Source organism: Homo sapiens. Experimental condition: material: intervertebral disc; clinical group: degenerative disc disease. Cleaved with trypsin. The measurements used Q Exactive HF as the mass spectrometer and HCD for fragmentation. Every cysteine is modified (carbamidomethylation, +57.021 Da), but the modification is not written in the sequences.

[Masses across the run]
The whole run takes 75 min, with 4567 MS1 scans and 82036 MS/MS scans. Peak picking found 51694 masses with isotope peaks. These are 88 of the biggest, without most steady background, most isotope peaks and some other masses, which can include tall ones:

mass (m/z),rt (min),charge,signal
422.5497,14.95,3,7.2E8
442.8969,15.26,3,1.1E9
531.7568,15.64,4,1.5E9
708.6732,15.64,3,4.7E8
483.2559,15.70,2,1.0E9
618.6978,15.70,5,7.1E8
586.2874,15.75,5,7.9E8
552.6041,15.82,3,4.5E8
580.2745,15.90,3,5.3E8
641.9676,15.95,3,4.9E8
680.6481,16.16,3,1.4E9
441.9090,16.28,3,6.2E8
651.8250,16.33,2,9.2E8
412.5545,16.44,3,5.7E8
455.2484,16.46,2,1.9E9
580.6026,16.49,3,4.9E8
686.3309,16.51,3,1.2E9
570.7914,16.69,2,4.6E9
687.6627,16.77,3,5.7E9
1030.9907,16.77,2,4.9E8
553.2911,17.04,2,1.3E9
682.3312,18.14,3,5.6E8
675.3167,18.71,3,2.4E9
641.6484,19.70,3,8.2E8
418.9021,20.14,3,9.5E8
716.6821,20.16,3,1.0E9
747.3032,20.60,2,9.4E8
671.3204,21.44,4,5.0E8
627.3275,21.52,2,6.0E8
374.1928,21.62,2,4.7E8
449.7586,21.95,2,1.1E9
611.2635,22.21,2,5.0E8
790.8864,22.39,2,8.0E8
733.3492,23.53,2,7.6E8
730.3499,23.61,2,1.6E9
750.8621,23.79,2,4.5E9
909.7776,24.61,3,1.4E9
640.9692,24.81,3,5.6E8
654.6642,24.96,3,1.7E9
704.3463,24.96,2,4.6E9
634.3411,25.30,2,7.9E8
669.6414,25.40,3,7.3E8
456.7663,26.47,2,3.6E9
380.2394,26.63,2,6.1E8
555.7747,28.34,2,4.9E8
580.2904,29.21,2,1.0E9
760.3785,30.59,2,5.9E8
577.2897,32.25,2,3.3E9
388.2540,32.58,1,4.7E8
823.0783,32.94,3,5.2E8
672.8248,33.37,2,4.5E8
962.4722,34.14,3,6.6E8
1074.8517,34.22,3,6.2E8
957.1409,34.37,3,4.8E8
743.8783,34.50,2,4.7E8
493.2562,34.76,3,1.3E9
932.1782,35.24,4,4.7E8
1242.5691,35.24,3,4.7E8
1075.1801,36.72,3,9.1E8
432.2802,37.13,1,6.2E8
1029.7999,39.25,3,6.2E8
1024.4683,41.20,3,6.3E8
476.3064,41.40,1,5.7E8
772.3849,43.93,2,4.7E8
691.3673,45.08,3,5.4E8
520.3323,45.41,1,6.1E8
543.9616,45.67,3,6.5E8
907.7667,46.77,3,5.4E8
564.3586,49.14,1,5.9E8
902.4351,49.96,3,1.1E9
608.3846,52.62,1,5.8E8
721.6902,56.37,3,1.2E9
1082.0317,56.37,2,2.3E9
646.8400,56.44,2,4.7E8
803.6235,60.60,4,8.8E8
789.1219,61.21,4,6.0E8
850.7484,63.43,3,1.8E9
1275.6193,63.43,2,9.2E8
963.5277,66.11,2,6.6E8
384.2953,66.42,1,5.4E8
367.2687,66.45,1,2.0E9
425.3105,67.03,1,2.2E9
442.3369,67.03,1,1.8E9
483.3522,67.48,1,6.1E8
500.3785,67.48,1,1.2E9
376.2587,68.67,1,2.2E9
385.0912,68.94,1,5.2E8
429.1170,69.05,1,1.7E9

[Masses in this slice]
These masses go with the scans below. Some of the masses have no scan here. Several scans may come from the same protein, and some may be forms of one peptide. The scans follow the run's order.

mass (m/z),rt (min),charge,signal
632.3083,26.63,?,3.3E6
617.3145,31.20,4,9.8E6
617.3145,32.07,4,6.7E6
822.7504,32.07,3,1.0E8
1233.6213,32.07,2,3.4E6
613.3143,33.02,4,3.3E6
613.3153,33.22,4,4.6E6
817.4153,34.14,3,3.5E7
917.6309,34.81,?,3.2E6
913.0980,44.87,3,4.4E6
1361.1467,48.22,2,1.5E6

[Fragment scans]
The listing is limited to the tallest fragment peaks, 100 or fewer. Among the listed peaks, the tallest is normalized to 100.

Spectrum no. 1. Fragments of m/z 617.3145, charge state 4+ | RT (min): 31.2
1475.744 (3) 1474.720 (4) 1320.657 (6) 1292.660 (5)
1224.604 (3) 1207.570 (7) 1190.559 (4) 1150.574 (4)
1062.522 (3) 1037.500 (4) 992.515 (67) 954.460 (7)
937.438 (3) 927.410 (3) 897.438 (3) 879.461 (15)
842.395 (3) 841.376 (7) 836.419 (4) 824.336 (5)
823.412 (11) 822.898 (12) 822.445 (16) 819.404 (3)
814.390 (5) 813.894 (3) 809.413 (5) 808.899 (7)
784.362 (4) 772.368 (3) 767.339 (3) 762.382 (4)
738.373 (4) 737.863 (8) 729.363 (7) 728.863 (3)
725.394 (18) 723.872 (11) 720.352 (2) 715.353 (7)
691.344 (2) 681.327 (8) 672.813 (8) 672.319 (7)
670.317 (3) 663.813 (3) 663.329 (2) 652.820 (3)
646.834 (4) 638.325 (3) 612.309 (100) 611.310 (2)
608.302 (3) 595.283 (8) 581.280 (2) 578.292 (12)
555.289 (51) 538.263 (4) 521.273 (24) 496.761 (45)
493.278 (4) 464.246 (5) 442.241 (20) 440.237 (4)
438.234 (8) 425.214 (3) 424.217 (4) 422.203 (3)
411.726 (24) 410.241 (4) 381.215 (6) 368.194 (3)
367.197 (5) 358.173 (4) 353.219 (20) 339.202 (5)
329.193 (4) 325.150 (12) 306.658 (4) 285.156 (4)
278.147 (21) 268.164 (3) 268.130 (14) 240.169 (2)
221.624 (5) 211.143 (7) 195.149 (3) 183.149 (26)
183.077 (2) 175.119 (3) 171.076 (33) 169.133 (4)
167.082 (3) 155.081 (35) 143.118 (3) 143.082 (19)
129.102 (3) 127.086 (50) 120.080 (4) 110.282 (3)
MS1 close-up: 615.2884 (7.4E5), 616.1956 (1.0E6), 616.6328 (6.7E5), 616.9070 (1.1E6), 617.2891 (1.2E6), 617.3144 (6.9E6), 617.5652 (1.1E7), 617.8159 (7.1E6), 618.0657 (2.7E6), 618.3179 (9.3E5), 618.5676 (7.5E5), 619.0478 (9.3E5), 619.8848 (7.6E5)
Match: GPP(+15.99)GPVGPSGKDGANGIP(+15.99)GPIGP(+15.99)P(+15.99)GPR
ID confidence: leaning, 65%
Could also be: GP(+15.99)PGPVGPSGKDGANGIP(+15.99)GPIGP(+15.99)P(+15.99)GPR, doubtful, 5%
The peaks do not settle the modification site.
Source protein: Collagen alpha-1(II) chain (COL2A1, P02458), if the peptide is right
Assignments (best match):
y1: 175.119
y3: 329.193
y4: 442.241
y4^2: 221.624
y5: 555.289
y5^2: 278.147
y6: 612.309
y6^2: 306.658
y7: 725.394
y8: 822.445
y8^2: 411.726
y9: 879.461
y9^2: 440.237
y10: 992.515
y10^2: 496.761
b2: 155.081
b3: 268.130
b4: 325.150
b5: 422.203
b6: 521.273
b7: 578.292
b9: 762.382
b10: 819.404
b12: 1062.522
b15^2: 652.820
b16^2: 681.327
b17: 1474.720
b17^2: 737.863
b19^2: 822.898
y4-17: 425.214
y5-17: 538.263
y6-17: 595.283
b16-18^2: 672.319
b16-17^2: 672.813
b17-18^2: 728.863
b19-18^2: 813.894
b19-17^2: 814.390
a2: 127.086
a6: 493.278
P(+15.99)G-28 internal: 143.082
P(+15.99)G internal: 171.076
PI-28 internal: 183.149
PI internal: 211.143
GPI internal: 268.164
NGI internal: 285.156
GKDG internal: 358.173
P(+15.99)GPV internal: 367.197
IP(+15.99)GP internal: 381.215
P(+15.99)GPVG internal: 424.217
PVGPS internal: 438.234
PP(+15.99)GPV internal: 464.246

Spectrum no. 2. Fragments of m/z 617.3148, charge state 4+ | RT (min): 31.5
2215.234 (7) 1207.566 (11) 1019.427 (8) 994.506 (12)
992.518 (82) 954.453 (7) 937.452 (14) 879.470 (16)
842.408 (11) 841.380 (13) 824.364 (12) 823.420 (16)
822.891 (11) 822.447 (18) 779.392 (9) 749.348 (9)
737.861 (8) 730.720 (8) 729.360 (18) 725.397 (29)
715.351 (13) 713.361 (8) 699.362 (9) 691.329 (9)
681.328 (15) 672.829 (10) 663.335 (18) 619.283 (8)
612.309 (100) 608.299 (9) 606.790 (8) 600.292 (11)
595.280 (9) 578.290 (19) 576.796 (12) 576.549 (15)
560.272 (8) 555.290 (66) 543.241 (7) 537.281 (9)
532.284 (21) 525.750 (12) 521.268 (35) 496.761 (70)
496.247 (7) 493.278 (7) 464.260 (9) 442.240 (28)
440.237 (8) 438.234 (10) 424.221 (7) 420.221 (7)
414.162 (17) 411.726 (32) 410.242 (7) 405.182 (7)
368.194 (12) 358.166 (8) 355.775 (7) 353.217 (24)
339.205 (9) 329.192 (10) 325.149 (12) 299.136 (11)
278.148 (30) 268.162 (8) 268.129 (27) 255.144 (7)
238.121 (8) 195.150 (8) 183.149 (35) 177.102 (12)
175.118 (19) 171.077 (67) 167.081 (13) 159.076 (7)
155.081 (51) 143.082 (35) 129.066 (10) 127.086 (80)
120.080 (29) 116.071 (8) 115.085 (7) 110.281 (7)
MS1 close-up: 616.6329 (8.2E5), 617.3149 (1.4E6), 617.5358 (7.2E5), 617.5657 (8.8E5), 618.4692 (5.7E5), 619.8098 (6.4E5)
Match: GPP(+15.99)GPVGPSGKDGANGIP(+15.99)GPIGP(+15.99)P(+15.99)GPR
ID confidence: leaning, 70%
Source protein: Collagen alpha-1(II) chain (COL2A1, P02458), if the peptide is right
Assignments:
y1: 175.118
y3: 329.192
y4: 442.240
y5: 555.290
y5^2: 278.148
y6: 612.309
y7: 725.397
y8: 822.447
y8^2: 411.726
y9: 879.470
y9^2: 440.237
y10: 992.518
y10^2: 496.761
b2: 155.081
b3: 268.129
b4: 325.149
b6: 521.268
b7: 578.290
b13^2: 560.272
b16^2: 681.328
b17^2: 737.861
b19^2: 822.891
y2-17: 255.144
y6-17: 595.280
b17-17^2: 729.360
a2: 127.086
a6: 493.278
GA internal: 129.066
P(+15.99)G-28 internal: 143.082
P(+15.99)G internal: 171.077
GPSG internal: 299.136
P(+15.99)GPVG internal: 424.221
PVGPS internal: 438.234

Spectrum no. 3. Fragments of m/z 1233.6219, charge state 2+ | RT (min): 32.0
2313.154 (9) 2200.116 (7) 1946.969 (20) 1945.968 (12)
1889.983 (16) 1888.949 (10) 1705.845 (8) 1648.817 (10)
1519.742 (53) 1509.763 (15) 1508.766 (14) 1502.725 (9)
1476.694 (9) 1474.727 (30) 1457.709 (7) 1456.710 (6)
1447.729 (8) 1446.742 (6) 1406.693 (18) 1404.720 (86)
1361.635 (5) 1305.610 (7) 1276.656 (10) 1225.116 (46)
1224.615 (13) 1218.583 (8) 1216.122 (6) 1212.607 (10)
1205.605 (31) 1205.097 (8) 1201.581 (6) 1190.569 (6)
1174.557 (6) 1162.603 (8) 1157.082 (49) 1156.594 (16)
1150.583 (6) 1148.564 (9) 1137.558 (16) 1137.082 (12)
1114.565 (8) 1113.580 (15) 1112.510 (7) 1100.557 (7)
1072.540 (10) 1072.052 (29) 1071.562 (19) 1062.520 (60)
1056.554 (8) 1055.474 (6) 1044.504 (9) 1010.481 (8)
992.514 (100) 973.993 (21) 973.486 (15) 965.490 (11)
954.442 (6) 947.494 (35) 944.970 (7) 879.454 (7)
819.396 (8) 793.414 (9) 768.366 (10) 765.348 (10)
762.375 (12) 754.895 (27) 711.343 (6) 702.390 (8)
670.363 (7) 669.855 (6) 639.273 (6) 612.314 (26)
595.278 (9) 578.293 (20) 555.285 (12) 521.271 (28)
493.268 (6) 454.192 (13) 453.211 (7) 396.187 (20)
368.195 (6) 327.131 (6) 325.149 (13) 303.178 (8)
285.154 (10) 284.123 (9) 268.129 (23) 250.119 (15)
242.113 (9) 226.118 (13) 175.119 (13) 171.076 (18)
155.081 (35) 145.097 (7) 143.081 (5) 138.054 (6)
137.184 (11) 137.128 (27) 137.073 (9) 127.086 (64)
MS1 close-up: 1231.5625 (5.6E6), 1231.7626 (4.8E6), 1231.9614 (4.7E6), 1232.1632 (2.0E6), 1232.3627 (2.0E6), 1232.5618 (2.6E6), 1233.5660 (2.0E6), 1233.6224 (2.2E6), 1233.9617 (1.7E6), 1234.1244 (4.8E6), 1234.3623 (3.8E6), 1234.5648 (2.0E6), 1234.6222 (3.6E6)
Match: GPP(+15.99)GPVGPSGKDGANGIP(+15.99)GPIGP(+15.99)P(+15.99)GPR
ID confidence: doubtful, 35%
Could also be: GPP(+15.99)GPVGPSGKDGANGIP(+15.99)GPIGPP(+15.99)GP(+15.99)R, doubtful, 35%
The peaks do not settle the modification site.
Source protein: Collagen alpha-1(II) chain (COL2A1, P02458), if the peptide is right
Assignments (best match):
y1: 175.119
y5: 555.285
y6: 612.314
y10: 992.514
y12: 1162.603
y13: 1276.656
y15: 1404.720
y16: 1519.742
y20: 1888.949
y20^2: 944.970
y21: 1945.968
y21^2: 973.486
y23^2: 1071.562
y25^2: 1156.594
y26^2: 1205.097
b2: 155.081
b3: 268.129
b4: 325.149
b6: 521.271
b7: 578.293
b9: 762.375
b10: 819.396
b11: 947.494
b12: 1062.520
b14: 1190.569
b16: 1361.635
b17: 1474.727
y6-17: 595.278
y16-17: 1502.725
b2-18: 137.073
b3-18: 250.119
b12-18: 1044.504
b17-18: 1456.710
b17-17: 1457.709
b26-18^2: 1137.558
a2: 127.086
parent-18^2: 1224.615
parent-17^2: 1225.116
P(+15.99)G-28 internal: 143.081
P(+15.99)G internal: 171.076
GPS internal: 242.113
GP(+15.99)P(+15.99) internal: 284.123
NGI internal: 285.154
y21^2 iso1: 973.993
y21 iso1: 1946.969

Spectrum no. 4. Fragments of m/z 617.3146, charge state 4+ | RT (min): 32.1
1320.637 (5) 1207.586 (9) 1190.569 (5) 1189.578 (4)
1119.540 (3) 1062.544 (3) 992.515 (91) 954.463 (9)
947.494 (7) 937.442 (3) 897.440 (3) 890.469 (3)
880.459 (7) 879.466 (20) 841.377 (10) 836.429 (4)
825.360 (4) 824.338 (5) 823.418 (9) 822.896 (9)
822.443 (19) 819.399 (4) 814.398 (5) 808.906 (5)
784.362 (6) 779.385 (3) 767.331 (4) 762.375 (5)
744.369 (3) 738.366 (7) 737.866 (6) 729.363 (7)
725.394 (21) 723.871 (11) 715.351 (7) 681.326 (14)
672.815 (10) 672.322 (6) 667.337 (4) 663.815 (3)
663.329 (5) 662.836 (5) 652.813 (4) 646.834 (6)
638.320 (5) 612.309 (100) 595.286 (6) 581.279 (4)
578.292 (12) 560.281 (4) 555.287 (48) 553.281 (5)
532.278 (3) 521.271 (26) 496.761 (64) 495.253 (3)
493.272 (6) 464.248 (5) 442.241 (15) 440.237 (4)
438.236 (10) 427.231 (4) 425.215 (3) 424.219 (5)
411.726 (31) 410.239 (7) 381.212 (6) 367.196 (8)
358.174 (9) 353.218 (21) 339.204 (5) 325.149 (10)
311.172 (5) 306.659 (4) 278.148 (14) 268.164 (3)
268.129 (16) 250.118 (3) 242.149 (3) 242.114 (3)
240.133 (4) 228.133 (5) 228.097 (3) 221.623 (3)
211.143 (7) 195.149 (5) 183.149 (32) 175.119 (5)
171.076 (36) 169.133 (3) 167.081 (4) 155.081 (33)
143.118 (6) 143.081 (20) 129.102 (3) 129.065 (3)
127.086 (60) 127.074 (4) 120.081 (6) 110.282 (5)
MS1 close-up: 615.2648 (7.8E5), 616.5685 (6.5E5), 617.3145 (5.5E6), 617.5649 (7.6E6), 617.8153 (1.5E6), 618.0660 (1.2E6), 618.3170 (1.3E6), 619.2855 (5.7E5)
Match: GPP(+15.99)GPVGPSGKDGANGIP(+15.99)GPIGP(+15.99)P(+15.99)GPR
ID confidence: leaning, 65%
Source protein: Collagen alpha-1(II) chain (COL2A1, P02458), if the peptide is right
Assignments:
y1: 175.119
y4: 442.241
y4^2: 221.623
y5: 555.287
y5^2: 278.148
y6: 612.309
y6^2: 306.659
y7: 725.394
y8: 822.443
y8^2: 411.726
y9: 879.466
y9^2: 440.237
y10: 992.515
y10^2: 496.761
b2: 155.081
b3: 268.129
b4: 325.149
b6: 521.271
b7: 578.292
b9: 762.375
b10: 819.399
b11: 947.494
b13: 1119.540
b14: 1190.569
b15^2: 652.813
b16^2: 681.326
b17^2: 737.866
b19^2: 822.896
y4-17: 425.215
y6-17: 595.286
y23-18^2: 1062.544
b3-18: 250.118
b9-18: 744.369
b16-18^2: 672.322
b16-17^2: 672.815
a2: 127.086
a3: 240.133
GA internal: 129.065
P(+15.99)G-28 internal: 143.081
P(+15.99)G internal: 171.076
PI-28 internal: 183.149
PI internal: 211.143
GPS internal: 242.114
GPI internal: 268.164
GPVG internal: 311.172
GKDG internal: 358.174
P(+15.99)GPV internal: 367.196
IP(+15.99)GP internal: 381.212
P(+15.99)GPVG internal: 424.219
PVGPS internal: 438.236
PP(+15.99)GPV internal: 464.248
PVGPSG internal: 495.253
b17^2 iso1: 738.366

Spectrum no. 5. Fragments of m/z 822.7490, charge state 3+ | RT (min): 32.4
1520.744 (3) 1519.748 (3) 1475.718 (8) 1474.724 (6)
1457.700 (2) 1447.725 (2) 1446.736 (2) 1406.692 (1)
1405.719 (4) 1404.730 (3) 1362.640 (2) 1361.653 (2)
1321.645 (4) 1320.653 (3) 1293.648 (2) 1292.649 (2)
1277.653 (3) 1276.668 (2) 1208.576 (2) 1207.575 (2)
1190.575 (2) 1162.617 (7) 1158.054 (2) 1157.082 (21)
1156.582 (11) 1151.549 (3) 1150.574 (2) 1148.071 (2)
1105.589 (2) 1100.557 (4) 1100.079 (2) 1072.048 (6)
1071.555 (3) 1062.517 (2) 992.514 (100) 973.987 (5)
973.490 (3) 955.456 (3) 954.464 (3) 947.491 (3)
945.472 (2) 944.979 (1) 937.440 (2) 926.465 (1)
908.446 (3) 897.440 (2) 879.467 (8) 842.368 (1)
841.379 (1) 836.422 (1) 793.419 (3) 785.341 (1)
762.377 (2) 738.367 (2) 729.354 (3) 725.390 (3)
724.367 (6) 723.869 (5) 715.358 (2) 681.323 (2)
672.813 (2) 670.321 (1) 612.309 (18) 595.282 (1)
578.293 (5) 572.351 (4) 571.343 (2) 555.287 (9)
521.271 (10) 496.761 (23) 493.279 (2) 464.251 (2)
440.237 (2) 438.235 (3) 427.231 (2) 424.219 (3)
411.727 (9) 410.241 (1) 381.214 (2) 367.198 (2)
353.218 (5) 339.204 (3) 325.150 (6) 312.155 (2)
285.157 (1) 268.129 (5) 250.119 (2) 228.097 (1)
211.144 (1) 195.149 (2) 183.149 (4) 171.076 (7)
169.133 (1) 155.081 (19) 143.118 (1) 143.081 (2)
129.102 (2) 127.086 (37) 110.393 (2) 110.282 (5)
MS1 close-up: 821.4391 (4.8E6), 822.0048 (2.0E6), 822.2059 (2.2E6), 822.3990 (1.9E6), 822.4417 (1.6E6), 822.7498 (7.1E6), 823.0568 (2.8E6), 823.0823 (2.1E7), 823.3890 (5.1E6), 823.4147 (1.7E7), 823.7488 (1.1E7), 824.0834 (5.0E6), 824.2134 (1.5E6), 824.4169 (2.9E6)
Match: GPP(+15.99)GPVGPSGKDGANGIP(+15.99)GPIGP(+15.99)P(+15.99)GPR
ID confidence: doubtful, 35%
Could also be: GPP(+15.99)GPVGPSGKDGANGIP(+15.99)GPIGPP(+15.99)GP(+15.99)R, doubtful, 35%
The peaks do not settle the modification site.
Source protein: Collagen alpha-1(II) chain (COL2A1, P02458), if the peptide is right
Assignments (best match):
y5: 555.287
y6: 612.309
y7: 725.390
y8^2: 411.727
y9: 879.467
y9^2: 440.237
y10: 992.514
y10^2: 496.761
y11: 1105.589
y12: 1162.617
y13: 1276.668
y15: 1404.730
y16: 1519.748
y20^2: 944.979
y21^2: 973.490
y23^2: 1071.555
y25^2: 1156.582
b2: 155.081
b3: 268.129
b4: 325.150
b6: 521.271
b7: 578.293
b9: 762.377
b11: 947.491
b12: 1062.517
b14: 1190.575
b16: 1361.653
b16^2: 681.323
b17: 1474.724
y6-17: 595.282
y25-17^2: 1148.071
b3-18: 250.119
b16-17^2: 672.813
b17-17: 1457.700
b17-17^2: 729.354
a2: 127.086
a6: 493.279
a17: 1446.736
P(+15.99)G-28 internal: 143.081
P(+15.99)G internal: 171.076
PI-28 internal: 183.149
PI internal: 211.144
NGI internal: 285.157
P(+15.99)GPV internal: 367.198
IP(+15.99)GP internal: 381.214
P(+15.99)GPVG internal: 424.219
PVGPS internal: 438.235
PP(+15.99)GPV internal: 464.251
y21^2 iso1: 973.987
y23^2 iso1: 1072.048
y25^2 iso1: 1157.082
b17 iso1: 1475.718
y16 iso1: 1520.744

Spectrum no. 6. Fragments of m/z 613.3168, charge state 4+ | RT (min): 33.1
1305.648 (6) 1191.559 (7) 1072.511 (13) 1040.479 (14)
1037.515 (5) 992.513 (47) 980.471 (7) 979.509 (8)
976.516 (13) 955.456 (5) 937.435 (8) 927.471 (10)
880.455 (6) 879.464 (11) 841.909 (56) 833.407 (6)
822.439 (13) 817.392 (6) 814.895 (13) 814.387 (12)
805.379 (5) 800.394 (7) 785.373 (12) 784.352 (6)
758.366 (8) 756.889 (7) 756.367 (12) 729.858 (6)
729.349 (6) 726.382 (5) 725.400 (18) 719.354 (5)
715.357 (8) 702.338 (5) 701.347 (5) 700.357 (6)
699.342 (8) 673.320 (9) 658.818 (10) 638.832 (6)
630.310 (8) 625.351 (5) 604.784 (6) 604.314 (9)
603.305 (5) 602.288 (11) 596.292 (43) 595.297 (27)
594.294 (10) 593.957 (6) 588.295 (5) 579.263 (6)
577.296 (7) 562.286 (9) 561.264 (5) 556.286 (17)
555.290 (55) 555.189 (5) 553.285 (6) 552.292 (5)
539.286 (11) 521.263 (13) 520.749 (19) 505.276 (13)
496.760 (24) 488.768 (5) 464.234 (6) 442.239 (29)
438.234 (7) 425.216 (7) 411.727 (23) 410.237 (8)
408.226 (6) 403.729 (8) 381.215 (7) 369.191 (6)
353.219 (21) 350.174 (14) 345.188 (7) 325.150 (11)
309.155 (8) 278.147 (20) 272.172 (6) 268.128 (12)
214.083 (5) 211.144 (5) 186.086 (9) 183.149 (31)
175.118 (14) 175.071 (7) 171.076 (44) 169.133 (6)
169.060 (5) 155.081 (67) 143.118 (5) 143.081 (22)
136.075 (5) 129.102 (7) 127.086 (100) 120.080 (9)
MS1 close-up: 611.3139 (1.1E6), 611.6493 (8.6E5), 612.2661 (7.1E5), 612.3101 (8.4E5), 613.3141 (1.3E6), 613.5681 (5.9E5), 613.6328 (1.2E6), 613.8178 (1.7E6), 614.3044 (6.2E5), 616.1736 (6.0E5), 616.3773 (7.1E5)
Match: GPPGPVGPSGKDGANGIP(+15.99)GPIGP(+15.99)P(+15.99)GPR
ID confidence: leaning, 65%
Could also be: GPPGPVGPSGKDGANGIP(+15.99)GPIGP(+15.99)PGP(+15.99)R, doubtful, 5%
The peaks do not settle the modification site.
Source protein: Collagen alpha-1(II) chain (COL2A1, P02458), if the peptide is right
Assignments (best match):
y1: 175.118
y2: 272.172
y4: 442.239
y5: 555.290
y5^2: 278.147
y7: 725.400
y8: 822.439
y8^2: 411.727
y9: 879.464
y10: 992.513
y10^2: 496.760
y13^2: 638.832
y20^3: 630.310
b2: 155.081
b4: 309.155
b6: 505.276
b16^2: 673.320
b17^2: 729.858
b19^2: 814.895
y4-17: 425.216
a2: 127.086
P(+15.99)GP internal: 268.128
IP(+15.99)GP internal: 381.215
PGPVG internal: 408.226
PVGPS internal: 438.234

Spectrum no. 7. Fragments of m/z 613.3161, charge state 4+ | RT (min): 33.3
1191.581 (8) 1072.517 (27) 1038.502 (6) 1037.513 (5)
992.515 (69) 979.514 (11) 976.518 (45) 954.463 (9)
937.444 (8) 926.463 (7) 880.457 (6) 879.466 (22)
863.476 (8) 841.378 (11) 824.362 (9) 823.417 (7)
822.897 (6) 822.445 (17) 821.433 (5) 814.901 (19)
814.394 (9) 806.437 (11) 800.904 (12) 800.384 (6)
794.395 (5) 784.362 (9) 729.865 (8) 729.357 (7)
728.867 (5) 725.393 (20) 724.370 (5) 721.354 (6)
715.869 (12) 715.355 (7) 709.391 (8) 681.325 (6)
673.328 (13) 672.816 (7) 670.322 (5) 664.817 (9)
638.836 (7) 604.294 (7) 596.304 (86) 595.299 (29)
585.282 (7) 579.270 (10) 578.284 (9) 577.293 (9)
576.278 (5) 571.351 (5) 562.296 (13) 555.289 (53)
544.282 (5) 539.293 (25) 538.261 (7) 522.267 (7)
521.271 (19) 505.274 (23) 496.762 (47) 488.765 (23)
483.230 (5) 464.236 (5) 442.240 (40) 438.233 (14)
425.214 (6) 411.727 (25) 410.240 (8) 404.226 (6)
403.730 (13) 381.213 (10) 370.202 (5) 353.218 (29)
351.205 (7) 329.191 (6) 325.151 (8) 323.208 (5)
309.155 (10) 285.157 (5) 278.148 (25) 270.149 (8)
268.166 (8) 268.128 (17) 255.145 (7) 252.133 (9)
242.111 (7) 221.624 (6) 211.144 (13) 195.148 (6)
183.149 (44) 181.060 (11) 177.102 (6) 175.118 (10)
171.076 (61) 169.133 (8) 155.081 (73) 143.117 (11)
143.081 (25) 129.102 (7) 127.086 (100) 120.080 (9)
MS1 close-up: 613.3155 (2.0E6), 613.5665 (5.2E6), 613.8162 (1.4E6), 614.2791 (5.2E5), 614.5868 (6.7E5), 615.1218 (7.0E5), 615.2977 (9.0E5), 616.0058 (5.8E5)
Match: GPPGPVGPSGKDGANGIP(+15.99)GP(+15.99)IGPP(+15.99)GPR
ID confidence: tentative, 45%
Could also be: GPPGPVGPSGKDGANGIP(+15.99)GPIGP(+15.99)P(+15.99)GPR, doubtful, 25%
The peaks do not settle the modification site.
Source protein: Collagen alpha-1(II) chain (COL2A1, P02458), if the peptide is right
Assignments (best match):
y1: 175.118
y3: 329.191
y4: 442.240
y4^2: 221.624
y5: 539.293
y5^2: 270.149
y6: 596.304
y7: 709.391
y8: 822.445
y8^2: 411.727
y9: 879.466
y10: 992.515
y10^2: 496.762
y13^2: 638.836
b2: 155.081
b3: 252.133
b4: 309.155
b6: 505.274
b7: 562.296
b16^2: 673.328
b17^2: 729.865
b19^2: 814.901
y2-17: 255.145
y4-17: 425.214
y5-17: 522.267
b7-18: 544.282
b16-17^2: 664.817
b17-17^2: 721.354
a2: 127.086
P(+15.99)G-28 internal: 143.081
P(+15.99)G internal: 171.076
GPS internal: 242.111
GPP(+15.99) internal: 268.128
IGP internal: 268.166
NGI internal: 285.157
GPP(+15.99)G internal: 325.151
PGPV internal: 351.205
P(+15.99)IGP internal: 381.213
PVGPS internal: 438.233

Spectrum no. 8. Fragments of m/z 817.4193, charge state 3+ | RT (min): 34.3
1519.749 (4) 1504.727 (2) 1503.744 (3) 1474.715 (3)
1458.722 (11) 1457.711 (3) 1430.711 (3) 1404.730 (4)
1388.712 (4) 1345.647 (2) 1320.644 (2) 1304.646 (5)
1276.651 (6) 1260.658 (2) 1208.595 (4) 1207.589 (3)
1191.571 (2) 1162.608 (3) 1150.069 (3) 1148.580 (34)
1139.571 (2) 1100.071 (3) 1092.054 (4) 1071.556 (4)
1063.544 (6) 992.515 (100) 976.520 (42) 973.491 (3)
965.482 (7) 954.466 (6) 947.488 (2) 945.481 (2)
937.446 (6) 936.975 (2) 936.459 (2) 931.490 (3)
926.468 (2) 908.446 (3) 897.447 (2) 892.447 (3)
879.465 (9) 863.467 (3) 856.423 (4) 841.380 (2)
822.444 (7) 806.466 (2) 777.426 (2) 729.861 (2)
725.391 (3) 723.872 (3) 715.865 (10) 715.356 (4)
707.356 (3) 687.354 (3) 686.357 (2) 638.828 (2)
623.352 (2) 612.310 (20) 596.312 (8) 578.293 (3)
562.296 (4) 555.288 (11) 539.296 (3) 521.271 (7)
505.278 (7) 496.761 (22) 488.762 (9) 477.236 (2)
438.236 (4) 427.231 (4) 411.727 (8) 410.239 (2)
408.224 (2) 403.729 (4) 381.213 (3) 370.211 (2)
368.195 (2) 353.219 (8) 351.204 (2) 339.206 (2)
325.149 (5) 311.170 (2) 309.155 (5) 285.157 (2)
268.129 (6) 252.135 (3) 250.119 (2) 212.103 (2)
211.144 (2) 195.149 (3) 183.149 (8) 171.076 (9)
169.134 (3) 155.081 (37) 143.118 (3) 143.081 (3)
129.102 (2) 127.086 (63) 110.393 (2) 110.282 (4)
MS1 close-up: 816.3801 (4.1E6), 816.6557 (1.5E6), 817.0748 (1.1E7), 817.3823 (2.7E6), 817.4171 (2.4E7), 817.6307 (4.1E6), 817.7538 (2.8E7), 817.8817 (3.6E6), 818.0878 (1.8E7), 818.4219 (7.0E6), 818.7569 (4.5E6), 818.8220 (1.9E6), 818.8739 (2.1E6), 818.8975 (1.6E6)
Match: GPPGPVGPSGKDGANGIP(+15.99)GPIGP(+15.99)P(+15.99)GPR
ID confidence: doubtful, 35%
Could also be: GPPGPVGPSGKDGANGIP(+15.99)GPIGPP(+15.99)GP(+15.99)R, doubtful, 35%
The peaks do not settle the modification site.
Source protein: Collagen alpha-1(II) chain (COL2A1, P02458), if the peptide is right
Assignments (best match):
y5: 555.288
y6: 612.310
y7: 725.391
y8: 822.444
y8^2: 411.727
y9: 879.465
y10: 992.515
y10^2: 496.761
y12: 1162.608
y13: 1276.651
y13^2: 638.828
y15: 1404.730
y16: 1519.749
y21^2: 973.491
y23^2: 1071.556
y24^2: 1100.071
y25^2: 1148.580
b2: 155.081
b3: 252.135
b4: 309.155
b6: 505.278
b7: 562.296
b11: 931.490
b16: 1345.647
b17: 1458.722
b17^2: 729.861
y20-17^2: 936.459
y25-18^2: 1139.571
a2: 127.086
P(+15.99)G-28 internal: 143.081
P(+15.99)G internal: 171.076
PI-28 internal: 183.149
PI internal: 211.144
P(+15.99)GP internal: 268.129
NGI internal: 285.157
GPVG internal: 311.170
PGPV internal: 351.204
PSGK internal: 370.211
IP(+15.99)GP internal: 381.213
PGPVG internal: 408.224
PVGPS internal: 438.236

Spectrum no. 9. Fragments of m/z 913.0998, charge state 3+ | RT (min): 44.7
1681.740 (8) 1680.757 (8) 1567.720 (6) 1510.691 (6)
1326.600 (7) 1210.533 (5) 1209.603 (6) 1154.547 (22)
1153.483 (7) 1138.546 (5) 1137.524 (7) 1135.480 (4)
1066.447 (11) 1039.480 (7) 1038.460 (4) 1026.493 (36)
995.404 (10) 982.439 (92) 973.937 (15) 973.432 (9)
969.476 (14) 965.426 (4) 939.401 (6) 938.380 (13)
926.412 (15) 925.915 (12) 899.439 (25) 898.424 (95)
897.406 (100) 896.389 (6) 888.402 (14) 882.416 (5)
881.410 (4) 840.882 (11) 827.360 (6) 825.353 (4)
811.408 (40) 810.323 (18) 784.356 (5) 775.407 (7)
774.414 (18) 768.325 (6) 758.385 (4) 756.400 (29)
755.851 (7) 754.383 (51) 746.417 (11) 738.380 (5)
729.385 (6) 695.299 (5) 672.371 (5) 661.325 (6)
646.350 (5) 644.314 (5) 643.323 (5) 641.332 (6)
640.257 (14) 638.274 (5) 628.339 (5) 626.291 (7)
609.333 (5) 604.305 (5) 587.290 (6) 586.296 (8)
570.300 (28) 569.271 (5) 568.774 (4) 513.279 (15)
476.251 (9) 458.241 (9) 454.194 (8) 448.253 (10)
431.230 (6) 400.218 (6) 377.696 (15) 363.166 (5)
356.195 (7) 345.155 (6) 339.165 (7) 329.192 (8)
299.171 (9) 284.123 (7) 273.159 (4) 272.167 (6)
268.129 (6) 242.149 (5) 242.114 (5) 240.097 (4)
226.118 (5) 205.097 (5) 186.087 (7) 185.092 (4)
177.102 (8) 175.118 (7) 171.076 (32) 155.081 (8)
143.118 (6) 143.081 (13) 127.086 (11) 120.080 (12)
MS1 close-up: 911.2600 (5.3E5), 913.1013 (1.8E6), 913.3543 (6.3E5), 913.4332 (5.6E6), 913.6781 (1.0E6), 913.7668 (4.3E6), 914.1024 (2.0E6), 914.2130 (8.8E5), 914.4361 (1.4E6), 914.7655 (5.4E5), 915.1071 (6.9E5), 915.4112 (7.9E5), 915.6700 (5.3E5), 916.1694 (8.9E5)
Match: GFTGLQGLP(+15.99)GP(+15.99)P(+15.99)GPSGDQGASGP(+15.99)AGPSGPR
ID confidence: fairly confident, 90%
Source protein: Collagen alpha-1(II) chain (COL2A1, P02458)
Assignments:
y1: 175.118
y2: 272.167
y3: 329.192
y5: 513.279
y6: 570.300
y7: 641.332
y8: 754.383
y8^2: 377.696
y9: 811.408
y10: 898.424
y11: 969.476
y12: 1026.493
y13: 1154.547
y15: 1326.600
y17: 1510.691
y17^2: 755.851
y18: 1567.720
y18^2: 784.356
y19: 1680.757
y19^2: 840.882
y20^2: 897.406
y21^2: 925.915
y22^2: 982.439
b2: 205.097
b4: 363.166
b5: 476.251
b6: 604.305
b7: 661.325
b8: 774.414
y10-17: 881.410
y13-17: 1137.524
y13-18^2: 568.774
y13-17^2: 569.271
y14-18^2: 626.291
y20-18^2: 888.402
y22-18^2: 973.432
y22-17^2: 973.937
b4-18: 345.155
b5-18: 458.241
b6-18: 586.296
b6-17: 587.290
b7-18: 643.323
b8-18: 756.400
b13-18: 1209.603
a2: 177.102
a5: 448.253
a8: 746.417
GP-28 internal: 127.086
P(+15.99)G-28 internal: 143.081
GP internal: 155.081
P(+15.99)G internal: 171.076
PS internal: 185.092
QG internal: 186.087
AGP internal: 226.118
GPS internal: 242.114
LQ internal: 242.149
P(+15.99)GP internal: 268.129
P(+15.99)GP(+15.99) internal: 284.123
GLQ internal: 299.171
P(+15.99)AGP internal: 339.165
GLQG internal: 356.195
TGLQ internal: 400.218
P(+15.99)GP(+15.99)P(+15.99)G internal: 454.194
imm. F: 120.080
y10-17 iso1: 882.416
y21^2 iso1: 926.412

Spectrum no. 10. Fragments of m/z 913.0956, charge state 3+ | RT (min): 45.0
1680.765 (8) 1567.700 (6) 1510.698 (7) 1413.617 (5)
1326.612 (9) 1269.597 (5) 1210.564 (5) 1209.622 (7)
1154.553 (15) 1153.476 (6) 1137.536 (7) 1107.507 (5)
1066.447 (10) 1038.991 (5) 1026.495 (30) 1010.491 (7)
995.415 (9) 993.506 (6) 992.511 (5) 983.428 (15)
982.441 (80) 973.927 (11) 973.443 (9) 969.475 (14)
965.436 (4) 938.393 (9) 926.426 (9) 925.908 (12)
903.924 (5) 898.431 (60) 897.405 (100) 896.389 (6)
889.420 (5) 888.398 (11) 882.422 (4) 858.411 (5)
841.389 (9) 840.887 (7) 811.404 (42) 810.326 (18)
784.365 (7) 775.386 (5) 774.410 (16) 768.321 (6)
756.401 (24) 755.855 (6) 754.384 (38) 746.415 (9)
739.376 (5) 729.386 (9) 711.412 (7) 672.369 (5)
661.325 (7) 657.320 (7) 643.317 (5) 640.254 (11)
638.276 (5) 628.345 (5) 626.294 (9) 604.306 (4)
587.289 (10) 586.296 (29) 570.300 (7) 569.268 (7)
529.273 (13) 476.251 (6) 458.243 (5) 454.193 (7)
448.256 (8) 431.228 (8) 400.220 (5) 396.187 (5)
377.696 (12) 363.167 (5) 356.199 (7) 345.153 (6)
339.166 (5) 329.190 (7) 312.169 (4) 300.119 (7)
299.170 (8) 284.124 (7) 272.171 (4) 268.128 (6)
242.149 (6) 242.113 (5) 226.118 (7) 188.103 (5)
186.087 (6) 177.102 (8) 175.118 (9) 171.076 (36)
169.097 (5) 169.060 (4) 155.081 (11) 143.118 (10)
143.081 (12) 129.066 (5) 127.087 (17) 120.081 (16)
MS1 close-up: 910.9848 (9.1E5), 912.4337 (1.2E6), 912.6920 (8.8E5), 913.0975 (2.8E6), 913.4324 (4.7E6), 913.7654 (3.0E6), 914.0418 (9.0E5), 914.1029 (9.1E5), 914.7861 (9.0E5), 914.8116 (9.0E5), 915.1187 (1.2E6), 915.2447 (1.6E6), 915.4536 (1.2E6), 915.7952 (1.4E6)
Same precursor as scan 9 and at about the same time. A modification may sit on another residue here, which would move the fragments between the two sites. Recurring here: that scan's y17^2, y18, y18^2, y19, y19^2, y20^2, y21^2 and y22^2.
Match: GFTGLQGLP(+15.99)GP(+15.99)P(+15.99)GPSGDQGASGPAGP(+15.99)SGPR
ID confidence: leaning, 70%
Source protein: Collagen alpha-1(II) chain (COL2A1, P02458), if the peptide is right
Assignments:
y1: 175.118
y2: 272.171
y3: 329.190
y5: 529.273
y6: 586.296
y7: 657.320
y8: 754.384
y8^2: 377.696
y9: 811.404
y10: 898.431
y11: 969.475
y12: 1026.495
y13: 1154.553
y14: 1269.597
y15: 1326.612
y16: 1413.617
y17: 1510.698
y17^2: 755.855
y18: 1567.700
y18^2: 784.365
y19: 1680.765
y19^2: 840.887
y20^2: 897.405
y21^2: 925.908
y22^2: 982.441
y23^2: 1038.991
b4: 363.167
b5: 476.251
b6: 604.306
b7: 661.325
b8: 774.410
y3-17: 312.169
y6-17: 569.268
y13-17: 1137.536
y14-18^2: 626.294
y20-18^2: 888.398
y22-18^2: 973.443
y22-17^2: 973.927
b4-18: 345.153
b5-18: 458.243
b6-17: 587.289
b7-18: 643.317
b8-18: 756.401
b13-17: 1210.564
a2: 177.102
a5: 448.256
a8: 746.415
GP-28 internal: 127.087
GA internal: 129.066
P(+15.99)G-28 internal: 143.081
GP internal: 155.081
PA internal: 169.097
P(+15.99)G internal: 171.076
QG internal: 186.087
GPA internal: 226.118
GPS internal: 242.113
LQ internal: 242.149
P(+15.99)GP internal: 268.128
P(+15.99)GP(+15.99) internal: 284.124
GLQ internal: 299.170
PAGP(+15.99) internal: 339.166
TGLQ internal: 400.220
P(+15.99)GP(+15.99)P(+15.99)G internal: 454.193
imm. F: 120.081
y19^2 iso1: 841.389

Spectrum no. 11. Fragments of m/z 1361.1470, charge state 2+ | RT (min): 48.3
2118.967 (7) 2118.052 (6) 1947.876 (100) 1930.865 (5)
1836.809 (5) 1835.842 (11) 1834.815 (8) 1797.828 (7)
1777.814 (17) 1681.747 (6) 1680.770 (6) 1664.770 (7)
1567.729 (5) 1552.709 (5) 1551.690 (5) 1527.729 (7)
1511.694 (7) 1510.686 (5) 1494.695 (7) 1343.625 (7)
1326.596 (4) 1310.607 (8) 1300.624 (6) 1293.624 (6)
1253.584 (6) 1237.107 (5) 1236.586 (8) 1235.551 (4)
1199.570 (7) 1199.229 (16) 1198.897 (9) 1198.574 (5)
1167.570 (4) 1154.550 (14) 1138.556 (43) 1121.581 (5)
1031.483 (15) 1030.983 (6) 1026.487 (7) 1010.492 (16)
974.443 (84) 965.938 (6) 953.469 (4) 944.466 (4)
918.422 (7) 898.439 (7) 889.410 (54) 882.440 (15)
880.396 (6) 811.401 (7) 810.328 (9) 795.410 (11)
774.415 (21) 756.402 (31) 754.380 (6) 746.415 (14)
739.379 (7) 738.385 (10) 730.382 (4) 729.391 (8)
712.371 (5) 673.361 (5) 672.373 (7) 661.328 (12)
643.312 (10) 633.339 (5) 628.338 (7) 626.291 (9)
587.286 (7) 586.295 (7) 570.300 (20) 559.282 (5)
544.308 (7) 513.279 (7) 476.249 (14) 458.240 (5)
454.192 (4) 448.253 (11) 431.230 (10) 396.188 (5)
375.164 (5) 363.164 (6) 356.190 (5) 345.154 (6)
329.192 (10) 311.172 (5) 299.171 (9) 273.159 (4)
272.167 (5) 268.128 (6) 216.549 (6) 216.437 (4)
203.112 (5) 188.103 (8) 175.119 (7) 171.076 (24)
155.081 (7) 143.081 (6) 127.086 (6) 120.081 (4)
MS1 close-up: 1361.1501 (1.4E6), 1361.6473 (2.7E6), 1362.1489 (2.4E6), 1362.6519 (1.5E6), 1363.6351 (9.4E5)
Match: GFTGLQGLP(+15.99)GP(+15.99)P(+15.99)GPSGDQGASGPAGPSGPR
ID confidence: doubtful, 35%
Could also be: GFTGLQGLP(+15.99)GPP(+15.99)GP(+15.99)SGDQGASGPAGPSGPR, doubtful, 35%
The peaks do not settle the modification site.
Source protein: Collagen alpha-1(II) chain (COL2A1, P02458), if the peptide is right
Assignments (best match):
y1: 175.119
y2: 272.167
y3: 329.192
y5: 513.279
y6: 570.300
y8: 738.385
y9: 795.410
y10: 882.440
y11: 953.469
y12: 1010.492
y13: 1138.556
y14: 1253.584
y15: 1310.607
y17: 1494.695
y18: 1551.690
y19: 1664.770
y20: 1777.814
y20^2: 889.410
y21: 1834.815
y22: 1947.876
y22^2: 974.443
y23^2: 1030.983
b4: 363.164
b5: 476.249
b7: 661.328
b8: 774.415
b10: 944.466
y20-18^2: 880.396
y22-17: 1930.865
y22-17^2: 965.938
y27-18^2: 1199.570
b4-18: 345.154
b5-18: 458.240
b6-18: 586.295
b6-17: 587.286
b7-18: 643.312
b8-18: 756.402
a5: 448.253
a8: 746.415
GP-28 internal: 127.086
P(+15.99)G-28 internal: 143.081
GP internal: 155.081
P(+15.99)G internal: 171.076
P(+15.99)GP internal: 268.128
GLQ internal: 299.171
GLQG internal: 356.190
P(+15.99)GP(+15.99)P(+15.99)G internal: 454.192
imm. F: 120.081
y23^2 iso1: 1031.483

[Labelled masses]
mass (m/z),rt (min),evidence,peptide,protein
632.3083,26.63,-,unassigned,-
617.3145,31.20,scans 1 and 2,GPP(+15.99)GPVGPSGKDGANGIP(+15.99)GPIGP(+15.99)P(+15.99)GPR (uncertain),"COL2A1, if the peptide is right"
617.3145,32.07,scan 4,GPP(+15.99)GPVGPSGKDGANGIP(+15.99)GPIGP(+15.99)P(+15.99)GPR (uncertain),"COL2A1, if the peptide is right"
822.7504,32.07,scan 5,GPP(+15.99)GPVGPSGKDGANGIP(+15.99)GPIGP(+15.99)P(+15.99)GPR (only a guess),"COL2A1, if the peptide is right"
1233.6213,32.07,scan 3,GPP(+15.99)GPVGPSGKDGANGIP(+15.99)GPIGP(+15.99)P(+15.99)GPR (only a guess),"COL2A1, if the peptide is right"
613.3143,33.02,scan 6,GPPGPVGPSGKDGANGIP(+15.99)GPIGP(+15.99)P(+15.99)GPR (uncertain),"COL2A1, if the peptide is right"
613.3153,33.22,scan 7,GPPGPVGPSGKDGANGIP(+15.99)GP(+15.99)IGPP(+15.99)GPR (only a guess),"COL2A1, if the peptide is right"
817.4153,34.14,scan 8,GPPGPVGPSGKDGANGIP(+15.99)GPIGP(+15.99)P(+15.99)GPR (only a guess),"COL2A1, if the peptide is right"
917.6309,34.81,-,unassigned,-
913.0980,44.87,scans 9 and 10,GFTGLQGLP(+15.99)GP(+15.99)P(+15.99)GPSGDQGASGP(+15.99)AGPSGPR,COL2A1
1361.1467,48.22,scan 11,GFTGLQGLP(+15.99)GP(+15.99)P(+15.99)GPSGDQGASGPAGPSGPR (only a guess),"COL2A1, if the peptide is right"